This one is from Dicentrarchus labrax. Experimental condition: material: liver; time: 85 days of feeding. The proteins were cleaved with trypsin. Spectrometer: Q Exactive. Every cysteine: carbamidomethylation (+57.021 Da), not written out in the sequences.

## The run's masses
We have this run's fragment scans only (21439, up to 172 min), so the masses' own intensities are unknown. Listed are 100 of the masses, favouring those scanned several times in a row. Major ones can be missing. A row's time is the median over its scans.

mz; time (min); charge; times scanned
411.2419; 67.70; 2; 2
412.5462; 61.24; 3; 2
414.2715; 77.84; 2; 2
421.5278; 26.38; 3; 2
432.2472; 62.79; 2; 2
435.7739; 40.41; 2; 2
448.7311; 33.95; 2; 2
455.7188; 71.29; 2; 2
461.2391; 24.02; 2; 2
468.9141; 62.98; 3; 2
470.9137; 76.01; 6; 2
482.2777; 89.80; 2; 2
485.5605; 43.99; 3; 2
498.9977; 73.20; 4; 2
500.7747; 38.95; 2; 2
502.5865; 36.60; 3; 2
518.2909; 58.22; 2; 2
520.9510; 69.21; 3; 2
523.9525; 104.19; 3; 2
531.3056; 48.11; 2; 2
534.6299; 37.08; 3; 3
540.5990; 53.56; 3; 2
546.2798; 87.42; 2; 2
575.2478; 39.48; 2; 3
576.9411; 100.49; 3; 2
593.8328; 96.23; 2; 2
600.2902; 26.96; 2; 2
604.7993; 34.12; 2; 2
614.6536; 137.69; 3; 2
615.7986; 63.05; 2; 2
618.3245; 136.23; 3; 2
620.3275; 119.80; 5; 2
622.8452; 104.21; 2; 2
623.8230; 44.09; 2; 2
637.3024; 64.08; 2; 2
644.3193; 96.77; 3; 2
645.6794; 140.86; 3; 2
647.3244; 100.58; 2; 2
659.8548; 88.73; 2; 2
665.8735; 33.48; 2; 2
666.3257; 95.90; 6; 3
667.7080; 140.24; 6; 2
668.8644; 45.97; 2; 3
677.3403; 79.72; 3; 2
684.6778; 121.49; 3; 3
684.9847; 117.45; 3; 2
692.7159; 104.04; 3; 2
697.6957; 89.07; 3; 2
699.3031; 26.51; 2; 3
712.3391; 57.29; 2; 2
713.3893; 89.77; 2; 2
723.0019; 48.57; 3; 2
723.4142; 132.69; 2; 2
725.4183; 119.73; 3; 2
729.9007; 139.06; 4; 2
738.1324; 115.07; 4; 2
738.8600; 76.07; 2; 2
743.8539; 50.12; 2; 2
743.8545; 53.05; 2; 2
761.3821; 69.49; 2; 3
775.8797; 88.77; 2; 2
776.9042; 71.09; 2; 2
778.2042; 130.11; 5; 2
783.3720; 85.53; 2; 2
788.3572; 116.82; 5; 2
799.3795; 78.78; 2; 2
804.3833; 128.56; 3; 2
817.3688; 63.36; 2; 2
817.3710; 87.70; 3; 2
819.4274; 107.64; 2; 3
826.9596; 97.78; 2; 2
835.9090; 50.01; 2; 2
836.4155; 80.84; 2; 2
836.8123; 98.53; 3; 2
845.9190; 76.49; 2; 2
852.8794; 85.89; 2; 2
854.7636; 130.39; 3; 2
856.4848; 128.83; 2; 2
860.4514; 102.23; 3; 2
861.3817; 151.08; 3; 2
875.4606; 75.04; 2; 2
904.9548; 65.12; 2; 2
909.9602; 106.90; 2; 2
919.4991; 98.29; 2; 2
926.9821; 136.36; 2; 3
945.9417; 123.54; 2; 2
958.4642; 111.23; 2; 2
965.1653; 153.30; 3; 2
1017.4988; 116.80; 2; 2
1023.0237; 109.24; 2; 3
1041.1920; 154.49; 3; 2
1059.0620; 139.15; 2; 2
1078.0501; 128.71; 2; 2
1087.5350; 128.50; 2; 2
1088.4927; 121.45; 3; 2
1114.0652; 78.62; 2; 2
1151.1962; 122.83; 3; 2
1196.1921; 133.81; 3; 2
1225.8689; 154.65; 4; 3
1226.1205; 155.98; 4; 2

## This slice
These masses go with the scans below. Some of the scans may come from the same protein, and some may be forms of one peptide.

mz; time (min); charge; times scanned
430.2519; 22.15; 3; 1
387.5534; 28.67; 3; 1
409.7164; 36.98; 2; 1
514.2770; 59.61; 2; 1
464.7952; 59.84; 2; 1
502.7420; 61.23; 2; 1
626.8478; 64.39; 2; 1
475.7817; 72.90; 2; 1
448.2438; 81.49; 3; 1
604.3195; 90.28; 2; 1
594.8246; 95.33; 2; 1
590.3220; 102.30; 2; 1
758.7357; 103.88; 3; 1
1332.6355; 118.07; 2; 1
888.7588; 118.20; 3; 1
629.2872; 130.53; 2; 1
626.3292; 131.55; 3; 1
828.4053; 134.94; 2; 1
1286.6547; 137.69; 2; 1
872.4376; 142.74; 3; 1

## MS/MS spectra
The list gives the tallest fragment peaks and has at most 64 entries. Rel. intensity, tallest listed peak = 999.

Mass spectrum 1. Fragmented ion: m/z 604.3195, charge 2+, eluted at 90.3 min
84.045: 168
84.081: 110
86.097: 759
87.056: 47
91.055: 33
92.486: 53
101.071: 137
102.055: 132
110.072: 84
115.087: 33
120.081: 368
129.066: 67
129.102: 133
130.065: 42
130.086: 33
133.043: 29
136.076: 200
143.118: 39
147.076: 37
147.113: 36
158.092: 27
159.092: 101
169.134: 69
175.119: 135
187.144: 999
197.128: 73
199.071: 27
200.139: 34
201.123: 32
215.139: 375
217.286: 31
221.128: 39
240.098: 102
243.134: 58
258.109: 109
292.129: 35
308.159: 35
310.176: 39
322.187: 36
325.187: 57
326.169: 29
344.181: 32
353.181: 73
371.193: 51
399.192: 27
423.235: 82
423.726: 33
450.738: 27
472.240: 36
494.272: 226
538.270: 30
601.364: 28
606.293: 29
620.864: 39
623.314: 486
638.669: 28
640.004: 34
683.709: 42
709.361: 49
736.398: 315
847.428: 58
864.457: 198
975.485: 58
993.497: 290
Peak identities: 187.144 = a2, 86.097 = imm(L/I), 623.314 = y5, 215.139 = b2, 120.081 = imm(F), 736.398 = y6, 993.497 = y8, 494.272 = y4, 864.457 = y7, 84.045 = imm(E-H2O), 101.071 = imm(Q), 175.119 = y1, 102.055 = imm(E), 258.109 = EQ internal, 240.098 = EQ-H2O internal, 423.235 = y3, 197.128 = b2-H2O, 353.181 = LEQ-H2O internal, 847.428 = y7-NH3, 243.134 = LE internal, 975.485 = y8-H2O, 371.193 = LEQ internal, 322.187 = y2, 472.240 = b4, 423.726 = y7-H2O 2+, 344.181 = b3, 326.169 = b3-H2O, 606.293 = y5-NH3, 158.092 = y1-NH3
Best match: TLEQIEATFR
Posterior probability: 99%
Runners-up: -

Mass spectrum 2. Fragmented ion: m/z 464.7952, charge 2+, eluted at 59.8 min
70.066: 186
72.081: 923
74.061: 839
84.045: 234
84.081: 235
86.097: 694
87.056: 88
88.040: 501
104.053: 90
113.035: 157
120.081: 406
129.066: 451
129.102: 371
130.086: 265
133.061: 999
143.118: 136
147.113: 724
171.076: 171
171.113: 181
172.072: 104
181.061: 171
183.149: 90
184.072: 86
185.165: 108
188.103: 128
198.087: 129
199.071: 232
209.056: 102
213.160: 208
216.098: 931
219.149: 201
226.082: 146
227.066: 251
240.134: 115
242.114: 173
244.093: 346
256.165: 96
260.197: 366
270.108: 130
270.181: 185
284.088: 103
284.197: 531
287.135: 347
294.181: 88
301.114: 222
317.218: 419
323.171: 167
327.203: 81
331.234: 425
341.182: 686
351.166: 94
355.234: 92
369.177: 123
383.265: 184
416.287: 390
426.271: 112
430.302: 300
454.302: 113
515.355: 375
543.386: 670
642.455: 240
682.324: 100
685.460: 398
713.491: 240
Peak identities: 216.098 = b2, 72.081 = imm(V), 74.061 = a1, 147.113 = y1, 86.097 = imm(L/I), 543.386 = y5, 284.197 = AVL internal, 331.234 = y3, 129.102 = y1-H2O, 260.197 = y2, 287.135 = b3, 430.302 = y4, 130.086 = y1-NH3, 713.491 = y7, 642.455 = y6, 84.081 = imm(K-NH3), 199.071 = b2-NH3, 213.160 = VL internal, 383.265 = AVLV internal, 171.113 = AV internal, 143.118 = AV-CO internal, 270.108 = b3-NH3, 198.087 = b2-H2O, 188.103 = a2, 369.177 = b4-NH3, 185.165 = VL-CO internal, 87.056 = imm(N)
Best match: TNAVLVALK
Posterior probability: 99%
Runners-up: -
Probable second peptide in the scan: DQGIVVGIK [z=2] - 244.093 = b2, 301.114 = b3, 317.218 = y3, 416.287 = y4, 515.355 = y5, 685.460 = y7

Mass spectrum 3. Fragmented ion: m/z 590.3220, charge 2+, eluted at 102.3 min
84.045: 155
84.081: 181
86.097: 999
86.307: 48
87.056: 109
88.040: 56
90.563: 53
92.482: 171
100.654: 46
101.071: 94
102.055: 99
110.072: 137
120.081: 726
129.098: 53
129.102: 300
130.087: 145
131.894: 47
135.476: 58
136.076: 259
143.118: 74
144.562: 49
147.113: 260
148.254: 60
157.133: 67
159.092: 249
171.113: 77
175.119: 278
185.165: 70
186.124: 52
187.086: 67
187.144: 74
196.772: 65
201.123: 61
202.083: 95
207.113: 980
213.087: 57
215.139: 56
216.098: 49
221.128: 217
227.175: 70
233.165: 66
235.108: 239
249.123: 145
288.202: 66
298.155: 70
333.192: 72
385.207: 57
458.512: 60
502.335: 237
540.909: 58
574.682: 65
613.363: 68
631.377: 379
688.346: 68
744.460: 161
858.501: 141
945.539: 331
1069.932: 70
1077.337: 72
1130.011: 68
Peak identities: 86.097 = imm(L/I), 207.113 = a2, 120.081 = imm(F), 631.377 = y5, 945.539 = y8, 175.119 = y1, 235.108 = b2, 502.335 = y4, 744.460 = y6, 84.045 = imm(E-H2O), 858.501 = y7, 87.056 = imm(N), 102.055 = imm(E), 202.083 = SN internal, 187.144 = TL-CO internal, 227.175 = LL internal, 613.363 = y5-H2O, 288.202 = y2, 215.139 = TL internal
Best match: SFSNIETLLR
Posterior probability: 99%
Runners-up: -

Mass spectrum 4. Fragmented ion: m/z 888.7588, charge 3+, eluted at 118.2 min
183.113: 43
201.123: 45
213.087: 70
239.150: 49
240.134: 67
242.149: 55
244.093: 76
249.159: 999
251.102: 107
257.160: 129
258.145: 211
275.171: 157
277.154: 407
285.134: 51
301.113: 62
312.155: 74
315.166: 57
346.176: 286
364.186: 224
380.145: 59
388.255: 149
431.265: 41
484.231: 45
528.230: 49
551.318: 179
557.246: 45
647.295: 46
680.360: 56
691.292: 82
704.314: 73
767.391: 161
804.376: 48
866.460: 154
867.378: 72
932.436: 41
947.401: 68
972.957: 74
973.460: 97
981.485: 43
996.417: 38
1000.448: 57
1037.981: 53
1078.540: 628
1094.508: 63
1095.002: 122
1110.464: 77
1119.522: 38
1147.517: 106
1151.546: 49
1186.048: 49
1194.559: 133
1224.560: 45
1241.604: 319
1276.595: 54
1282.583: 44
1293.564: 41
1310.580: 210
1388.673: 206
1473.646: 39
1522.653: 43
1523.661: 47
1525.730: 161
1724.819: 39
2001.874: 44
Peak identities: 249.159 = a2, 1078.540 = y9, 277.154 = b2, 1241.604 = y10, 346.176 = b3-H2O, 364.186 = b3, 258.145 = y2-NH3, 1388.673 = y11, 551.318 = y4, 1525.730 = y12, 767.391 = y6, 275.171 = y2, 866.460 = y7, 388.255 = y3, 1194.559 = y20 2+, 257.160 = y2-H2O, 1095.002 = y18 2+ 13C, 251.102 = YS internal, 973.460 = y16 2+ 13C, 691.292 = PDVSEY internal, 244.093 = NE internal, 312.155 = PDV internal, 972.957 = y16 2+, 213.087 = PD internal, 1094.508 = y18 2+, 301.113 = NEG internal, 380.145 = SEY internal, 315.166 = SLN internal, 680.360 = y5, 242.149 = LQ internal, 1276.595 = b11, 285.134 = HF internal, 1186.048 = y20-NH3 2+, 528.230 = PDVSE internal, 201.123 = SL internal, 484.231 = AQHF internal, 981.485 = y8, 183.113 = SL-H2O internal, 1724.819 = y14
Best match: IYSLNEGYAQHFYPDVSEYLQK
Posterior probability: 99%
Runners-up: -

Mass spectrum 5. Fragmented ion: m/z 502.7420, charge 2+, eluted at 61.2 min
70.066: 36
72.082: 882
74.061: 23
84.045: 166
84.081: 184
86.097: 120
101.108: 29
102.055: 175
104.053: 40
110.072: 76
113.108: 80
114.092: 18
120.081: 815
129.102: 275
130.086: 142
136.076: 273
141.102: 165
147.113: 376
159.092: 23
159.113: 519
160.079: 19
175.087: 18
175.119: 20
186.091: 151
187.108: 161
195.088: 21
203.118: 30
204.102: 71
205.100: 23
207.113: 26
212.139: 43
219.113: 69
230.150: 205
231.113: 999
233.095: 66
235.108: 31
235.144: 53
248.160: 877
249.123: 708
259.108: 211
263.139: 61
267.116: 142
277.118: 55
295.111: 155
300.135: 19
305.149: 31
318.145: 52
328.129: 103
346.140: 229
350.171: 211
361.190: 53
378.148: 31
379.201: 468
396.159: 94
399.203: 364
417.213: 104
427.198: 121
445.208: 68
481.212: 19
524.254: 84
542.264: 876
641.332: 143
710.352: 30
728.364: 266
Peak identities: 72.082 = imm(V), 248.160 = y2, 542.264 = y4, 120.081 = imm(F), 249.123 = a2, 159.113 = SV-CO internal, 379.201 = y3, 147.113 = y1, 129.102 = y1-H2O, 136.076 = imm(Y), 728.364 = y6, 346.140 = b3-H2O, 350.171 = SVY internal, 259.108 = b2-H2O, 230.150 = y2-H2O, 84.081 = imm(K-NH3), 102.055 = a1, 84.045 = imm(E-H2O), 187.108 = SV internal, 295.111 = YM internal, 641.332 = y5, 130.086 = y1-NH3, 267.116 = YM-CO internal, 396.159 = YMT internal, 524.254 = y4-H2O, 445.208 = b4-H2O, 233.095 = MT internal, 263.139 = VY internal, 277.118 = b2, 235.144 = VY-CO internal, 361.190 = y3-H2O, 104.053 = imm(M), 235.108 = FS internal, 378.148 = YMT-H2O internal, 710.352 = y6-H2O, 101.108 = imm(K), 207.113 = FS-CO internal, 205.100 = MT-CO internal, 74.061 = imm(T), 481.212 = SVYM internal
Best match: EFSVYMTK
Posterior probability: 99%
Runners-up: -

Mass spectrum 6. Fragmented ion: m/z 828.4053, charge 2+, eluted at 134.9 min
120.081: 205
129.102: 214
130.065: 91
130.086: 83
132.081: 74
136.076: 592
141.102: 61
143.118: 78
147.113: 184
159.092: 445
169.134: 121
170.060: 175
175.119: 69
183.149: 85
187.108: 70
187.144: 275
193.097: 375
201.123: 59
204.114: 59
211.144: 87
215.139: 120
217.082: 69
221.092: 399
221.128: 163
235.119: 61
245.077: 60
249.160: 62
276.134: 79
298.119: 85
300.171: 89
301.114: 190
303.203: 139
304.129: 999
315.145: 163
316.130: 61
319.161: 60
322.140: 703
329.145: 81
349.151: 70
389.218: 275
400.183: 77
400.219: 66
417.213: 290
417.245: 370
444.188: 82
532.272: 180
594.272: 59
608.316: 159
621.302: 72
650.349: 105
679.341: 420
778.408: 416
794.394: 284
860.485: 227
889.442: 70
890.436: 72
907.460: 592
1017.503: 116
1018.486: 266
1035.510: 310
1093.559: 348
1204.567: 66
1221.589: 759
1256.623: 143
Peak identities: 304.129 = b3-H2O, 1221.589 = y10, 322.140 = b3, 136.076 = imm(Y), 159.092 = imm(W), 679.341 = y6, 778.408 = y7, 221.092 = b2, 193.097 = a2, 417.245 = y4, 1035.510 = y9, 417.213 = b4-H2O, 187.144 = TI-CO internal, 1018.486 = y9-NH3, 129.102 = y1-H2O, 120.081 = imm(F), 147.113 = y1, 532.272 = y5, 315.145 = WQ internal, 303.203 = y3, 215.139 = TI internal, 1017.503 = y9-H2O, 300.171 = IW internal, 130.086 = y1-NH3, 444.188 = WQE internal, 621.302 = b5, 889.442 = y8-H2O, 400.219 = y4-NH3, 1204.567 = y10-NH3
Best match: GYTIWQEVFDNGVK
Posterior probability: 99%
Runners-up: -

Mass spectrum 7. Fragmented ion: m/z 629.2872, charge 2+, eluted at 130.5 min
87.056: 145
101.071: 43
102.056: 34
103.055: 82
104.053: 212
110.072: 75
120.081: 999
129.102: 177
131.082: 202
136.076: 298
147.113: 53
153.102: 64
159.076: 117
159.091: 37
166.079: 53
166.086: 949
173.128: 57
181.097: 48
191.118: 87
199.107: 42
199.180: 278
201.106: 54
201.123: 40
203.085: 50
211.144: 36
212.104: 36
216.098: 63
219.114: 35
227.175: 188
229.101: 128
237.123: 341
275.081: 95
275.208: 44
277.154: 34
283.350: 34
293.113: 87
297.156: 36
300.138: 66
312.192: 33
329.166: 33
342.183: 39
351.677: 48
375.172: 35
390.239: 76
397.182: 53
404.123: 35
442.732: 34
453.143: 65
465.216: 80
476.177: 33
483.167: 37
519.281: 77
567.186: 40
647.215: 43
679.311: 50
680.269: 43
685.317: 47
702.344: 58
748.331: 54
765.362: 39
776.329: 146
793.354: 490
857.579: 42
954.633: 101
Peak identities: 120.081 = imm(F), 166.086 = y1, 793.354 = b6, 237.123 = y2, 136.076 = imm(Y), 199.180 = a2, 104.053 = imm(M), 227.175 = b2, 776.329 = b6-NH3, 87.056 = imm(N), 229.101 = PM internal, 275.081 = CN internal, 293.113 = YE internal, 465.216 = y4, 519.281 = b4, 390.239 = b3, 300.138 = PMA internal, 453.143 = YEC internal, 201.106 = PM-CO internal, 203.085 = MA internal, 679.311 = b5, 567.186 = YECN internal, 765.362 = a6, 212.104 = NP internal, 219.114 = y2-H2O, 404.123 = ECN internal, 102.056 = imm(E), 277.154 = LY internal
Best match: LLYECNPMAF
Posterior probability: 99%
Runners-up: -

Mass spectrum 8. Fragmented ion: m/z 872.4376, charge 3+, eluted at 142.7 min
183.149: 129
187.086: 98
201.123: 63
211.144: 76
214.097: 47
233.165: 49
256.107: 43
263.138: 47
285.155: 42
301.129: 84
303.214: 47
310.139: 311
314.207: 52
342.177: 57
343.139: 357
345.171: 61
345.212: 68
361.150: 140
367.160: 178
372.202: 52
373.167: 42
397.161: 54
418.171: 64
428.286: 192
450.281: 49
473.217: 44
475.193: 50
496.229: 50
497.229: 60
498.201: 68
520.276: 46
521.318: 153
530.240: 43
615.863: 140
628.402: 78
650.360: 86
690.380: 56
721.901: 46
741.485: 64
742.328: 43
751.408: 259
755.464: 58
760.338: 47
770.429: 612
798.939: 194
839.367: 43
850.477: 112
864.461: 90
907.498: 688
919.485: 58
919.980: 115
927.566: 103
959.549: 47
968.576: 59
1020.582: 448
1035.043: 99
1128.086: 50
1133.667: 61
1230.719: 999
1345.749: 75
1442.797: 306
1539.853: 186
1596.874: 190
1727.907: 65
Peak identities: 1230.719 = y11, 907.498 = y8, 770.429 = y14 2+, 1020.582 = y9, 343.139 = b3-H2O, 310.139 = PPD internal, 1442.797 = y13, 751.408 = y6, 798.939 = y15 2+, 1596.874 = y15, 1539.853 = y14, 367.160 = GPPD internal, 521.318 = y4, 361.150 = b3, 615.863 = y11 2+, 183.149 = PI-CO internal, 919.980 = y17-NH3 2+, 850.477 = y7, 1035.043 = y20 2+, 864.461 = y16 2+, 650.360 = y5, 301.129 = WGG internal, 211.144 = PI internal, 1345.749 = y12, 1727.907 = y16, 201.123 = VT internal, 1133.667 = y10, 345.171 = WW-CO internal, 919.485 = y17-H2O 2+, 342.177 = GGVQ internal, 1128.086 = y21 2+, 450.281 = y3, 303.214 = y2, 760.338 = b7, 721.901 = y13 2+, 520.276 = PPDPI internal, 742.328 = b7-H2O, 373.167 = WW internal, 285.155 = GVQ internal
Best match: SSWWGGVQMGPPDPILGVTEAFKR
Posterior probability: 99%
Runners-up: -
Probable second peptide in the scan: IFNTNNLWISLPAIK [z=2] - 428.286 = y4, 628.402 = y6, 741.485 = y7, 927.566 = y8

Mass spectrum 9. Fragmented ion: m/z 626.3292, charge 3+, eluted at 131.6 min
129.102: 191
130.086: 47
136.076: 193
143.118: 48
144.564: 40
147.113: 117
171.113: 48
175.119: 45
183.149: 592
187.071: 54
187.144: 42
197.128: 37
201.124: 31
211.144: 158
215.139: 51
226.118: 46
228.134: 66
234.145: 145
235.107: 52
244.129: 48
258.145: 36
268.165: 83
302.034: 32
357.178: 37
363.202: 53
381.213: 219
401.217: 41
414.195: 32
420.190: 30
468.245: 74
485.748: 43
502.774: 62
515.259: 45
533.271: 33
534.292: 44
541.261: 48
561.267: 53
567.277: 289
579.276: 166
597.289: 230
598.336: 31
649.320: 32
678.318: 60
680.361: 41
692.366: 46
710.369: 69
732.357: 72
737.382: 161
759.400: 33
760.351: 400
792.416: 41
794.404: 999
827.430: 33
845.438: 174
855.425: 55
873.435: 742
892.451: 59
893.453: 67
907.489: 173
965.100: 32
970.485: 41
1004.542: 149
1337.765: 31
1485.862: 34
Peak identities: 794.404 = y8, 873.435 = b7, 183.149 = LP-CO internal, 760.351 = b6, 567.277 = y5, 597.289 = b5, 381.213 = y3, 136.076 = imm(Y), 129.102 = y1-H2O, 845.438 = a7, 907.489 = y9, 579.276 = b5-H2O, 737.382 = y7, 211.144 = LP internal, 1004.542 = y10, 234.145 = y2, 147.113 = y1, 268.165 = PIG internal, 468.245 = b4, 732.357 = a6, 228.134 = IGG internal, 502.774 = y10 2+, 855.425 = b7-H2O, 187.071 = GE internal, 363.202 = y3-H2O, 235.107 = FS internal, 143.118 = IG-CO internal, 171.113 = IG internal, 244.129 = DK internal, 130.086 = y1-NH3, 534.292 = KEYL internal, 485.748 = b8 2+, 680.361 = y6, 970.485 = b8, 197.128 = a2, 357.178 = GLGE internal, 258.145 = KE internal
Best match: (pyro)-QLDKEYLPIGGLGEFSK
Posterior probability: 99%
Runners-up: -
Probable second peptide in the scan: ITISPLQDLTLYNPER [z=3] - 175.119 = y1, 215.139 = b2, 401.217 = y3, 515.259 = y4, 678.318 = y5, 892.451 = y7

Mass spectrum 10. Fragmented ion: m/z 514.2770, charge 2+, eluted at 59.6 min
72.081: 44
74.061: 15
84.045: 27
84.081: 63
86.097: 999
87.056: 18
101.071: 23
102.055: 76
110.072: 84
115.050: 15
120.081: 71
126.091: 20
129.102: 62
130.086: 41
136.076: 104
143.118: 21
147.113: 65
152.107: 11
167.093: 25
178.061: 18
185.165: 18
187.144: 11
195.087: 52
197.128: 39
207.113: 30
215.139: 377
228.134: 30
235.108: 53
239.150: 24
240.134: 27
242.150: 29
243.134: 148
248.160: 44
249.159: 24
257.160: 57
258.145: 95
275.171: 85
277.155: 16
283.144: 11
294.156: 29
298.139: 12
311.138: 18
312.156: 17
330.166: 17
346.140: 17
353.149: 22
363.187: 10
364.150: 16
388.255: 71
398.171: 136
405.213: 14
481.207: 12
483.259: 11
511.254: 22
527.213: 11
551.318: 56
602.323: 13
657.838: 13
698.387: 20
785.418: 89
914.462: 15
Peak identities: 86.097 = imm(L/I), 215.139 = a2, 243.134 = b2, 398.171 = SFY internal, 136.076 = imm(Y), 258.145 = y2-NH3, 785.418 = y6, 275.171 = y2, 102.055 = imm(E), 120.081 = imm(F), 388.255 = y3, 147.113 = y1, 84.081 = imm(K-NH3), 129.102 = y1-H2O, 257.160 = y2-H2O, 551.318 = y4, 235.108 = SF internal, 130.086 = y1-NH3, 207.113 = SF-CO internal, 242.150 = IQ internal, 84.045 = imm(E-H2O), 249.159 = YI-CO internal, 101.071 = imm(Q), 511.254 = SFYI internal, 698.387 = y5, 311.138 = FY internal, 346.140 = ESF-H2O internal, 330.166 = b3, 312.156 = b3-H2O, 277.155 = YI internal, 364.150 = ESF internal, 914.462 = y7, 405.213 = YIQ internal, 283.144 = FY-CO internal, 527.213 = ESFY internal
Best match: LESFYIQK
Posterior probability: 99%
Runners-up: -

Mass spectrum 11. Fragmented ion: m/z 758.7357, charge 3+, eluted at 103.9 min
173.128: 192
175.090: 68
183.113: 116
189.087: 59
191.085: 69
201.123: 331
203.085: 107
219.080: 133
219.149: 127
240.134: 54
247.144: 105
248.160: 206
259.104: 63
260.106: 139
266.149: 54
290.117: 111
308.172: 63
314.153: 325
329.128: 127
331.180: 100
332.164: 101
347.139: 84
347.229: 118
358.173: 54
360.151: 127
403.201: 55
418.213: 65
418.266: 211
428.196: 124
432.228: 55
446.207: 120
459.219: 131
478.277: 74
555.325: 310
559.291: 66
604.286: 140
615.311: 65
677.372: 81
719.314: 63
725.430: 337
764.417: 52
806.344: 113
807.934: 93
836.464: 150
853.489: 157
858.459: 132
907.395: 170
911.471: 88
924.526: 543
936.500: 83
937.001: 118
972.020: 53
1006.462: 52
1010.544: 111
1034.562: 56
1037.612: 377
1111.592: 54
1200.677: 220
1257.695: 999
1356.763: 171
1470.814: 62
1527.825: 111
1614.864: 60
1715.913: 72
Peak identities: 1257.695 = y12, 924.526 = y9, 1037.612 = y10, 725.430 = y7, 201.123 = b2, 314.153 = b3-H2O, 555.325 = y5, 1200.677 = y11, 418.266 = y4, 248.160 = y2, 173.128 = a2, 1356.763 = y13, 853.489 = y8, 836.464 = y8-NH3, 260.106 = MAG internal, 219.080 = SM internal, 858.459 = y17 2+, 360.151 = TSGN internal, 347.229 = y3, 937.001 = y19 2+ 13C, 183.113 = b2-H2O, 290.117 = SMA internal, 1527.825 = y15, 203.085 = MA internal, 332.164 = b3, 807.934 = y16 2+, 347.139 = SMAG internal, 936.500 = y19 2+, 1715.913 = y17, 191.085 = SM-CO internal, 175.090 = MA-CO internal, 559.291 = b6, 308.172 = GIH internal, 259.104 = SGN internal, 1470.814 = y14, 1614.864 = y16, 189.087 = TS internal, 403.201 = b4, 358.173 = SGNV internal, 972.020 = y20 2+, 764.417 = y15 2+
Best match: ISMAGVTSGNVGYLAQGIHAVTK
Posterior probability: 99%
Runners-up: -

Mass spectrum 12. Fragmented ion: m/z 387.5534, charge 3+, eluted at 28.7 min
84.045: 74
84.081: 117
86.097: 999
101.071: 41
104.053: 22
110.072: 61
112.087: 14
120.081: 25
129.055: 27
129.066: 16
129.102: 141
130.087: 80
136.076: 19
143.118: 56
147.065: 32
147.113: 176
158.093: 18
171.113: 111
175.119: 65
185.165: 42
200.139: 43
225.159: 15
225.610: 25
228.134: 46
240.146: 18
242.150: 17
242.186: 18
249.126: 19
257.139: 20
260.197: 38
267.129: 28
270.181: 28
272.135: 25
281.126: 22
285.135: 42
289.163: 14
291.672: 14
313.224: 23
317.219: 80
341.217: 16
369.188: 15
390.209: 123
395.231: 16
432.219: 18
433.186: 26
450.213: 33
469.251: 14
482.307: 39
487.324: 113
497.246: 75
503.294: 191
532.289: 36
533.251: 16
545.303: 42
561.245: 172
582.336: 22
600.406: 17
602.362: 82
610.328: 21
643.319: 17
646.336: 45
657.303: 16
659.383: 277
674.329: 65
Peak identities: 86.097 = imm(L/I), 147.113 = y1, 561.245 = b4, 129.102 = y1-H2O, 84.081 = imm(K-NH3), 487.324 = y5, 171.113 = VA internal, 130.087 = y1-NH3, 317.219 = y3, 497.246 = b4-CH4SO, 84.045 = imm(E-H2O), 674.329 = b5, 143.118 = VA-CO internal, 228.134 = VAG internal, 646.336 = a5, 101.071 = imm(Q), 260.197 = y2, 433.186 = b3, 104.053 = imm(M), 281.126 = b4 2+, 610.328 = b5-CH4SO, 242.186 = y2-H2O, 240.146 = b2-CH4SO, 600.406 = y6, 242.150 = QL internal, 657.303 = b5-NH3, 533.251 = a4, 341.217 = QLV internal, 129.066 = AG internal, 369.188 = b3-CH4SO, 112.087 = imm(R-NH3)
Best match: M(ox)REQLVAGLK
Posterior probability: 99%
Runners-up: -

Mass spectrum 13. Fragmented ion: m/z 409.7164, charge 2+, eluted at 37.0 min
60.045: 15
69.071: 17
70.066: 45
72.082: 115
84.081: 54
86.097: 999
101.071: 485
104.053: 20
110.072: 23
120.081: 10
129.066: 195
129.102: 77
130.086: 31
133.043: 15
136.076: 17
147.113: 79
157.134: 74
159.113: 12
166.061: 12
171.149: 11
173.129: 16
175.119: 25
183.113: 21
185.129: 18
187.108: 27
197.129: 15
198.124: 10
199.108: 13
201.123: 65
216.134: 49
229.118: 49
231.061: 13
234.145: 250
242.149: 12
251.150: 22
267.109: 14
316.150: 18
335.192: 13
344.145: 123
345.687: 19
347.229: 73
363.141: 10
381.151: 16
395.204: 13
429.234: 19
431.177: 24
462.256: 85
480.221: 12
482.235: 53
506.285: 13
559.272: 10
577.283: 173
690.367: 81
Peak identities: 86.097 = imm(L/I), 101.071 = a2, 234.145 = y2, 129.066 = b2, 577.283 = y5, 344.145 = LDD internal, 462.256 = y4, 690.367 = y6, 147.113 = y1, 129.102 = y1-H2O, 157.134 = AL-CO internal, 347.229 = y3, 201.123 = IS internal, 84.081 = imm(K-NH3), 216.134 = y2-H2O, 229.118 = LD internal, 130.086 = y1-NH3, 431.177 = DDIS internal, 183.113 = IS-H2O internal, 345.687 = y6 2+, 316.150 = DIS internal, 185.129 = AL internal, 173.129 = IS-CO internal, 60.045 = imm(S), 231.061 = DD internal, 242.149 = b3, 559.272 = y5-H2O
Best match: GALDDISK
Posterior probability: 99%
Runners-up: -

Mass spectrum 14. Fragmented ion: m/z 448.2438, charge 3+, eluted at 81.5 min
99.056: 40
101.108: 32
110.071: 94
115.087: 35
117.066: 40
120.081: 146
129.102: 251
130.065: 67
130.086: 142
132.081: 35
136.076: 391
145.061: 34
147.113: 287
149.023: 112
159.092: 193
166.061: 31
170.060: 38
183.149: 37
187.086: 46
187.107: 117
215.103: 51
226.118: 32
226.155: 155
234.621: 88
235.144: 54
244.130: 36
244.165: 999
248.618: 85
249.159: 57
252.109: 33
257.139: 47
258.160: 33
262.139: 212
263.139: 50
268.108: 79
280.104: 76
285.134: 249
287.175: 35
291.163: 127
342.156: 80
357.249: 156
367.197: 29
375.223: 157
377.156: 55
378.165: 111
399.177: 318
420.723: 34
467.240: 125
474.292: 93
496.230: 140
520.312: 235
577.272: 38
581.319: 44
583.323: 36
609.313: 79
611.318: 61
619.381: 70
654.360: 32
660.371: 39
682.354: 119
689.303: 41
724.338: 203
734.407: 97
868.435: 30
Peak identities: 244.165 = y2, 136.076 = imm(Y), 399.177 = b4, 147.113 = y1, 129.102 = y1-H2O, 285.134 = b2, 520.312 = y4, 724.338 = b7, 357.249 = y3, 226.155 = y2-H2O, 120.081 = imm(F), 130.086 = y1-NH3, 496.230 = b5, 187.107 = DV-CO internal, 378.165 = DVY internal, 734.407 = y6, 110.071 = imm(H), 248.618 = b5 2+, 342.156 = b3, 609.313 = b6, 619.381 = y5, 235.144 = VY-CO internal, 215.103 = DV internal, 263.139 = VY internal, 257.139 = a2, 581.319 = a6, 252.109 = HGG internal, 101.108 = imm(K)
Best match: FHGGPLDVYLPK
Posterior probability: 99%
Runners-up: -

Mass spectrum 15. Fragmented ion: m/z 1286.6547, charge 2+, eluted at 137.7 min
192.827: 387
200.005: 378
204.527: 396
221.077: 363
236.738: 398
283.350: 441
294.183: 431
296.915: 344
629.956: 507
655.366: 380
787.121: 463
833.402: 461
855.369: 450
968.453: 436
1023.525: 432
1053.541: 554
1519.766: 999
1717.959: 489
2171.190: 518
Peak identities: 1519.766 = y14, 1053.541 = b9, 855.369 = y8, 968.453 = y9, 294.183 = y2
Best match: STILSLDWHPNNILLAAGSCDFK
Posterior probability: 60%
Runners-up: another sequence or form [40%]

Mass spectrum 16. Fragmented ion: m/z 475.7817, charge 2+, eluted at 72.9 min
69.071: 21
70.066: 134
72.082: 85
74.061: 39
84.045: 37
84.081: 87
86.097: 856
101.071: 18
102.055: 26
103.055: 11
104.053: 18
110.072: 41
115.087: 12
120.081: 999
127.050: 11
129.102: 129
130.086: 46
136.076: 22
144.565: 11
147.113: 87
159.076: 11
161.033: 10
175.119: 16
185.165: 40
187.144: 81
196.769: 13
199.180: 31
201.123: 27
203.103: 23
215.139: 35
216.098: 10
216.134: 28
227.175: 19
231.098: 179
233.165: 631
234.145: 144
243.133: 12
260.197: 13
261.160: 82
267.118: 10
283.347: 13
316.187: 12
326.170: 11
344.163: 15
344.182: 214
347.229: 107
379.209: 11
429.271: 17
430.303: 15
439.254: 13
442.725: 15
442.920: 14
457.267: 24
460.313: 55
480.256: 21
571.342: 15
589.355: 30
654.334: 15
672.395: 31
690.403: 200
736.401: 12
Peak identities: 120.081 = imm(F), 86.097 = imm(L/I), 233.165 = a2, 344.182 = ITE internal, 690.403 = y6, 231.098 = TE internal, 234.145 = y2, 129.102 = y1-H2O, 347.229 = y3, 147.113 = y1, 84.081 = imm(K-NH3), 261.160 = b2, 187.144 = IT-CO internal, 460.313 = y4, 130.086 = y1-NH3, 74.061 = imm(T), 84.045 = imm(E-H2O), 215.139 = IT internal, 672.395 = y6-H2O, 199.180 = II-CO internal, 589.355 = y5, 216.134 = y2-H2O, 201.123 = IS internal, 102.055 = imm(E), 457.267 = ITEI internal, 203.103 = TE-CO internal, 227.175 = II internal, 571.342 = y5-H2O, 243.133 = EI internal, 326.170 = ITE-H2O internal
Best match: FITEIISK
Posterior probability: 99%
Runners-up: -

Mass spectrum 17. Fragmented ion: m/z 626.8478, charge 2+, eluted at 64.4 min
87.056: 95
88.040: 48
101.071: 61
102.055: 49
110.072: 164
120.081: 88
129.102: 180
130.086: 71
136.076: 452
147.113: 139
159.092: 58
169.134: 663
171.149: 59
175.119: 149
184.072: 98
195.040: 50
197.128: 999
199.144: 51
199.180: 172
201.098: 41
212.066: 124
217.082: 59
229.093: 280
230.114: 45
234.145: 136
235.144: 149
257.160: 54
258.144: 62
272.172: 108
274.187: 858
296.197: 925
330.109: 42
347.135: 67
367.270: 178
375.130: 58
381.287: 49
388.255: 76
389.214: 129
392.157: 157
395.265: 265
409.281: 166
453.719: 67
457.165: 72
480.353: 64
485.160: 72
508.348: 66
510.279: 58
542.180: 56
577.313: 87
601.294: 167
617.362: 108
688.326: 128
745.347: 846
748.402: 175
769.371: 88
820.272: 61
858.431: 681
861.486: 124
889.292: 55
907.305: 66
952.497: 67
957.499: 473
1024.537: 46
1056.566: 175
Peak identities: 197.128 = b2, 296.197 = b3, 274.187 = y2, 745.347 = y7, 858.431 = y8, 169.134 = a2, 957.499 = y9, 395.265 = b4, 367.270 = a4, 1056.566 = y10, 601.294 = y5, 409.281 = PVVL internal, 175.119 = y1, 389.214 = y3, 688.326 = y6, 577.313 = y11 2+, 508.348 = b5, 480.353 = a5, 258.144 = LGS internal, 171.149 = VV-CO internal, 257.160 = y2-NH3, 199.144 = VV internal, 88.040 = imm(D)
Best match: VPVVLGSPDDVR
Posterior probability: 99%
Runners-up: -
Probable second peptide in the scan: NNYLMTQLQK [z=2] - 147.113 = y1, 229.093 = b2, 388.255 = y3, 392.157 = b3, 617.362 = y5, 748.402 = y6, 861.486 = y7

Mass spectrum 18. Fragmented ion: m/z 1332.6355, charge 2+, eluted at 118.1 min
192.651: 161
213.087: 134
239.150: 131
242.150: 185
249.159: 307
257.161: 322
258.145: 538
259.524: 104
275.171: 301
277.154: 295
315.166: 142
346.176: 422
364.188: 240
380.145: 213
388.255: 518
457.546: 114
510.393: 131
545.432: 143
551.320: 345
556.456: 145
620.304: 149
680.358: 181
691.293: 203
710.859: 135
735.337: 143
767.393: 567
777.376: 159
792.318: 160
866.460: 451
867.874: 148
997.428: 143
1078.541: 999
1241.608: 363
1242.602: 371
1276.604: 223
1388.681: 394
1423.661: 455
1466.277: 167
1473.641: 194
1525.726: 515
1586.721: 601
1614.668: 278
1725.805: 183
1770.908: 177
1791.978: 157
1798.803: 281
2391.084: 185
Same neutral mass as scan 4, at another charge and at about the same time. The peaks in common include scan 4's y4, y5, y6, y7, y9, y10, y11 and y12.
Peak identities: 1078.541 = y9, 1586.721 = b13, 767.393 = y6, 258.145 = y2-NH3, 388.255 = y3, 1525.726 = y12, 1423.661 = b12, 866.460 = y7, 346.176 = b3-H2O, 1388.681 = y11, 1242.602 = y10 13C, 1241.608 = y10, 551.320 = y4, 257.161 = y2-H2O, 249.159 = a2, 275.171 = y2, 277.154 = b2, 1798.803 = b15, 364.188 = b3, 1276.604 = b11, 380.145 = SEY internal, 691.293 = PDVSEY internal, 242.150 = LQ internal, 680.358 = y5, 777.376 = b7, 315.166 = SLN internal, 213.087 = PD internal
Best match: IYSLNEGYAQHFYPDVSEYLQK
Posterior probability: 99%
Runners-up: -

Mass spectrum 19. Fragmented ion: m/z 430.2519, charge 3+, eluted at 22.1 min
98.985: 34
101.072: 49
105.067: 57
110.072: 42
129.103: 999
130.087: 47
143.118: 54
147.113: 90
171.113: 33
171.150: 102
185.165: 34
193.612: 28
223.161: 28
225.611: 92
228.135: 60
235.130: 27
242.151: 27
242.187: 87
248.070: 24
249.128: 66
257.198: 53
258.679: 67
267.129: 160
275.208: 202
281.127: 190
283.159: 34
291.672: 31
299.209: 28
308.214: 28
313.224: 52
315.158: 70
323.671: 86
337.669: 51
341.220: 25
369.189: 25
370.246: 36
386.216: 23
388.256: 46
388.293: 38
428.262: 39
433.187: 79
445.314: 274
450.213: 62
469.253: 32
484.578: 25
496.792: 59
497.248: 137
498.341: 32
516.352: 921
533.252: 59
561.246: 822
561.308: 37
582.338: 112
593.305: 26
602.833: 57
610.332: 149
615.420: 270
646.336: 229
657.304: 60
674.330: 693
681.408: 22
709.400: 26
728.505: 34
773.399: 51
Relative to scan 12, the neutral mass is about 128.10 Da heavier. Shared peaks include scan 12's b3, b4, b4 2+, b5 and y1. Moved by the same mass: scan 12's y2 to 388.293 (y3 here), y3 to 445.314 (y4 here), y5 to 615.420 (y6 here), y6 to 728.505 (y7 here).
Peak identities: 129.103 = y1-H2O, 516.352 = y5, 561.246 = b4, 674.330 = b5, 445.314 = y4, 615.420 = y6, 646.336 = a5, 275.208 = y2, 281.127 = b4 2+, 610.332 = b5-CH4SO, 497.248 = b4-CH4SO, 147.113 = y1, 242.187 = LK internal, 433.187 = b3, 258.679 = y5 2+, 228.135 = VAG internal, 657.304 = b5-NH3, 533.252 = a4, 143.118 = VA-CO internal, 257.198 = y2-H2O, 773.399 = b6, 337.669 = b5 2+, 101.072 = imm(Q), 130.087 = y1-NH3, 388.293 = y3, 370.246 = AGLK internal, 728.505 = y7, 171.113 = VA internal, 299.209 = GLK internal, 308.214 = y6 2+, 223.161 = y4 2+, 242.151 = QL internal, 709.400 = b6-CH4SO, 341.220 = QLV internal, 369.189 = b3-CH4SO
Best match: M(ox)REQLVAGLKK
Posterior probability: 99%
Runners-up: -

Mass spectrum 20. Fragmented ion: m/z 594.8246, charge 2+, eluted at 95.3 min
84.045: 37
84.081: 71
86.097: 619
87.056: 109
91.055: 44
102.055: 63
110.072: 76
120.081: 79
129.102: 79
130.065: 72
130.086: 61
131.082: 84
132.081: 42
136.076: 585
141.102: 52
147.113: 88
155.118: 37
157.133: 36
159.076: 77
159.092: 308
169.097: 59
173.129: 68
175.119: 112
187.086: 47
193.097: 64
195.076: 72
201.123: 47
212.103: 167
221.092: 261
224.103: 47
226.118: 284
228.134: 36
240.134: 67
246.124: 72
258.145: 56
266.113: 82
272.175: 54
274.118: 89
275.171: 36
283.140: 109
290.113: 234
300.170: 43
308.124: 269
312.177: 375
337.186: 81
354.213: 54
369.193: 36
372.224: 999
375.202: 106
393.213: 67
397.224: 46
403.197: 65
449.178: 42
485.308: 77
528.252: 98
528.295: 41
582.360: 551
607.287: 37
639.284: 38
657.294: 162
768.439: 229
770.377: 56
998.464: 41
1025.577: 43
Peak identities: 372.224 = y3, 86.097 = imm(L/I), 136.076 = imm(Y), 582.360 = y5, 159.092 = imm(W), 226.118 = PQ internal, 308.124 = b3, 221.092 = b2, 290.113 = b3-H2O, 768.439 = y6, 147.113 = y1, 129.102 = y1-H2O, 485.308 = y4, 84.081 = imm(K-NH3), 173.129 = SL-CO internal, 403.197 = b4-H2O, 193.097 = a2, 130.086 = y1-NH3, 258.145 = y2-NH3, 272.175 = LW-CO internal, 354.213 = y3-H2O, 201.123 = SL internal, 397.224 = LWP internal, 1025.577 = y9, 300.170 = LW internal, 84.045 = imm(Q-NH3), 607.287 = b5, 275.171 = y2
Best match: YGSLWPLPQK
Posterior probability: 99%
Runners-up: -

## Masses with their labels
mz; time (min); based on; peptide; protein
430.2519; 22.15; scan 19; M(ox)REQLVAGLKK; Aspartate aminotransferase (A0A8C4EX55)
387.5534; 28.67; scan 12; M(ox)REQLVAGLK; Aspartate aminotransferase (A0A8C4EX55)
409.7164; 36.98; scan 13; GALDDISK; Aspartate aminotransferase (A0A8C4EX55)
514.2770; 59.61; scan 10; LESFYIQK; hexb
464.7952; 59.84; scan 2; TNAVLVALK; psma1
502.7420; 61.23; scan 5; EFSVYMTK; Aspartate aminotransferase (A0A8C4EX55)
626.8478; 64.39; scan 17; VPVVLGSPDDVR; fbp1b
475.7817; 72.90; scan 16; FITEIISK; UDP-glucuronosyltransferase (A0A8P4KL29)
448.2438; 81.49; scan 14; FHGGPLDVYLPK; Aspartate aminotransferase (A0A8C4EX55)
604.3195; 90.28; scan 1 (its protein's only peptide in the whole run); TLEQIEATFR; slc2a8 (rests on one peptide)
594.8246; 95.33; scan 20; YGSLWPLPQK; hexb
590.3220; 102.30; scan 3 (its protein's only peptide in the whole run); SFSNIETLLR; si:dkey-250d21.1 (rests on one peptide)
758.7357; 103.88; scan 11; ISMAGVTSGNVGYLAQGIHAVTK; Aspartate aminotransferase (A0A8C4EX55)
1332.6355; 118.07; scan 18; IYSLNEGYAQHFYPDVSEYLQK; fbp1b
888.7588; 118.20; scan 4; IYSLNEGYAQHFYPDVSEYLQK; fbp1b
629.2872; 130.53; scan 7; LLYECNPMAF; fbp1b
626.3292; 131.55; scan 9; (pyro)-QLDKEYLPIGGLGEFSK; Aspartate aminotransferase (A0A8C4EX55)
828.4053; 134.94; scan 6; GYTIWQEVFDNGVK; hexb
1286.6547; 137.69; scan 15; STILSLDWHPNNILLAAGSCDFK (uncertain); Actin-related protein 2/3 complex subunit (A0A8C4H854), if the peptide is right
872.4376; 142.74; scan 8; SSWWGGVQMGPPDPILGVTEAFKR; Aspartate aminotransferase (A0A8C4EX55)

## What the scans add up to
- Scans 4, 7, 17 and 18: 3 peptides of Fructose-1,6-bisphosphatase 1 (fbp1b, A0A8C4GRA8). These scans cover residues 209-230, 278-287 and 315-326 of its 337 residues.
- Scans 5, 8, 9, 11, 12, 13, 14 and 19: 8 peptides of Aspartate aminotransferase (LOC127351628, A0A8C4EX55). These scans cover residues 29-52, 90-106, 147-158, 192-199, 353-363, 396-403 and 407-429 of its 429 residues.
- Scans 6, 10 and 20: 3 peptides of Beta-hexosaminidase (hexb, A0A8C4NR05). These scans cover residues 50-59, 383-390 and 401-414 of its 558 residues.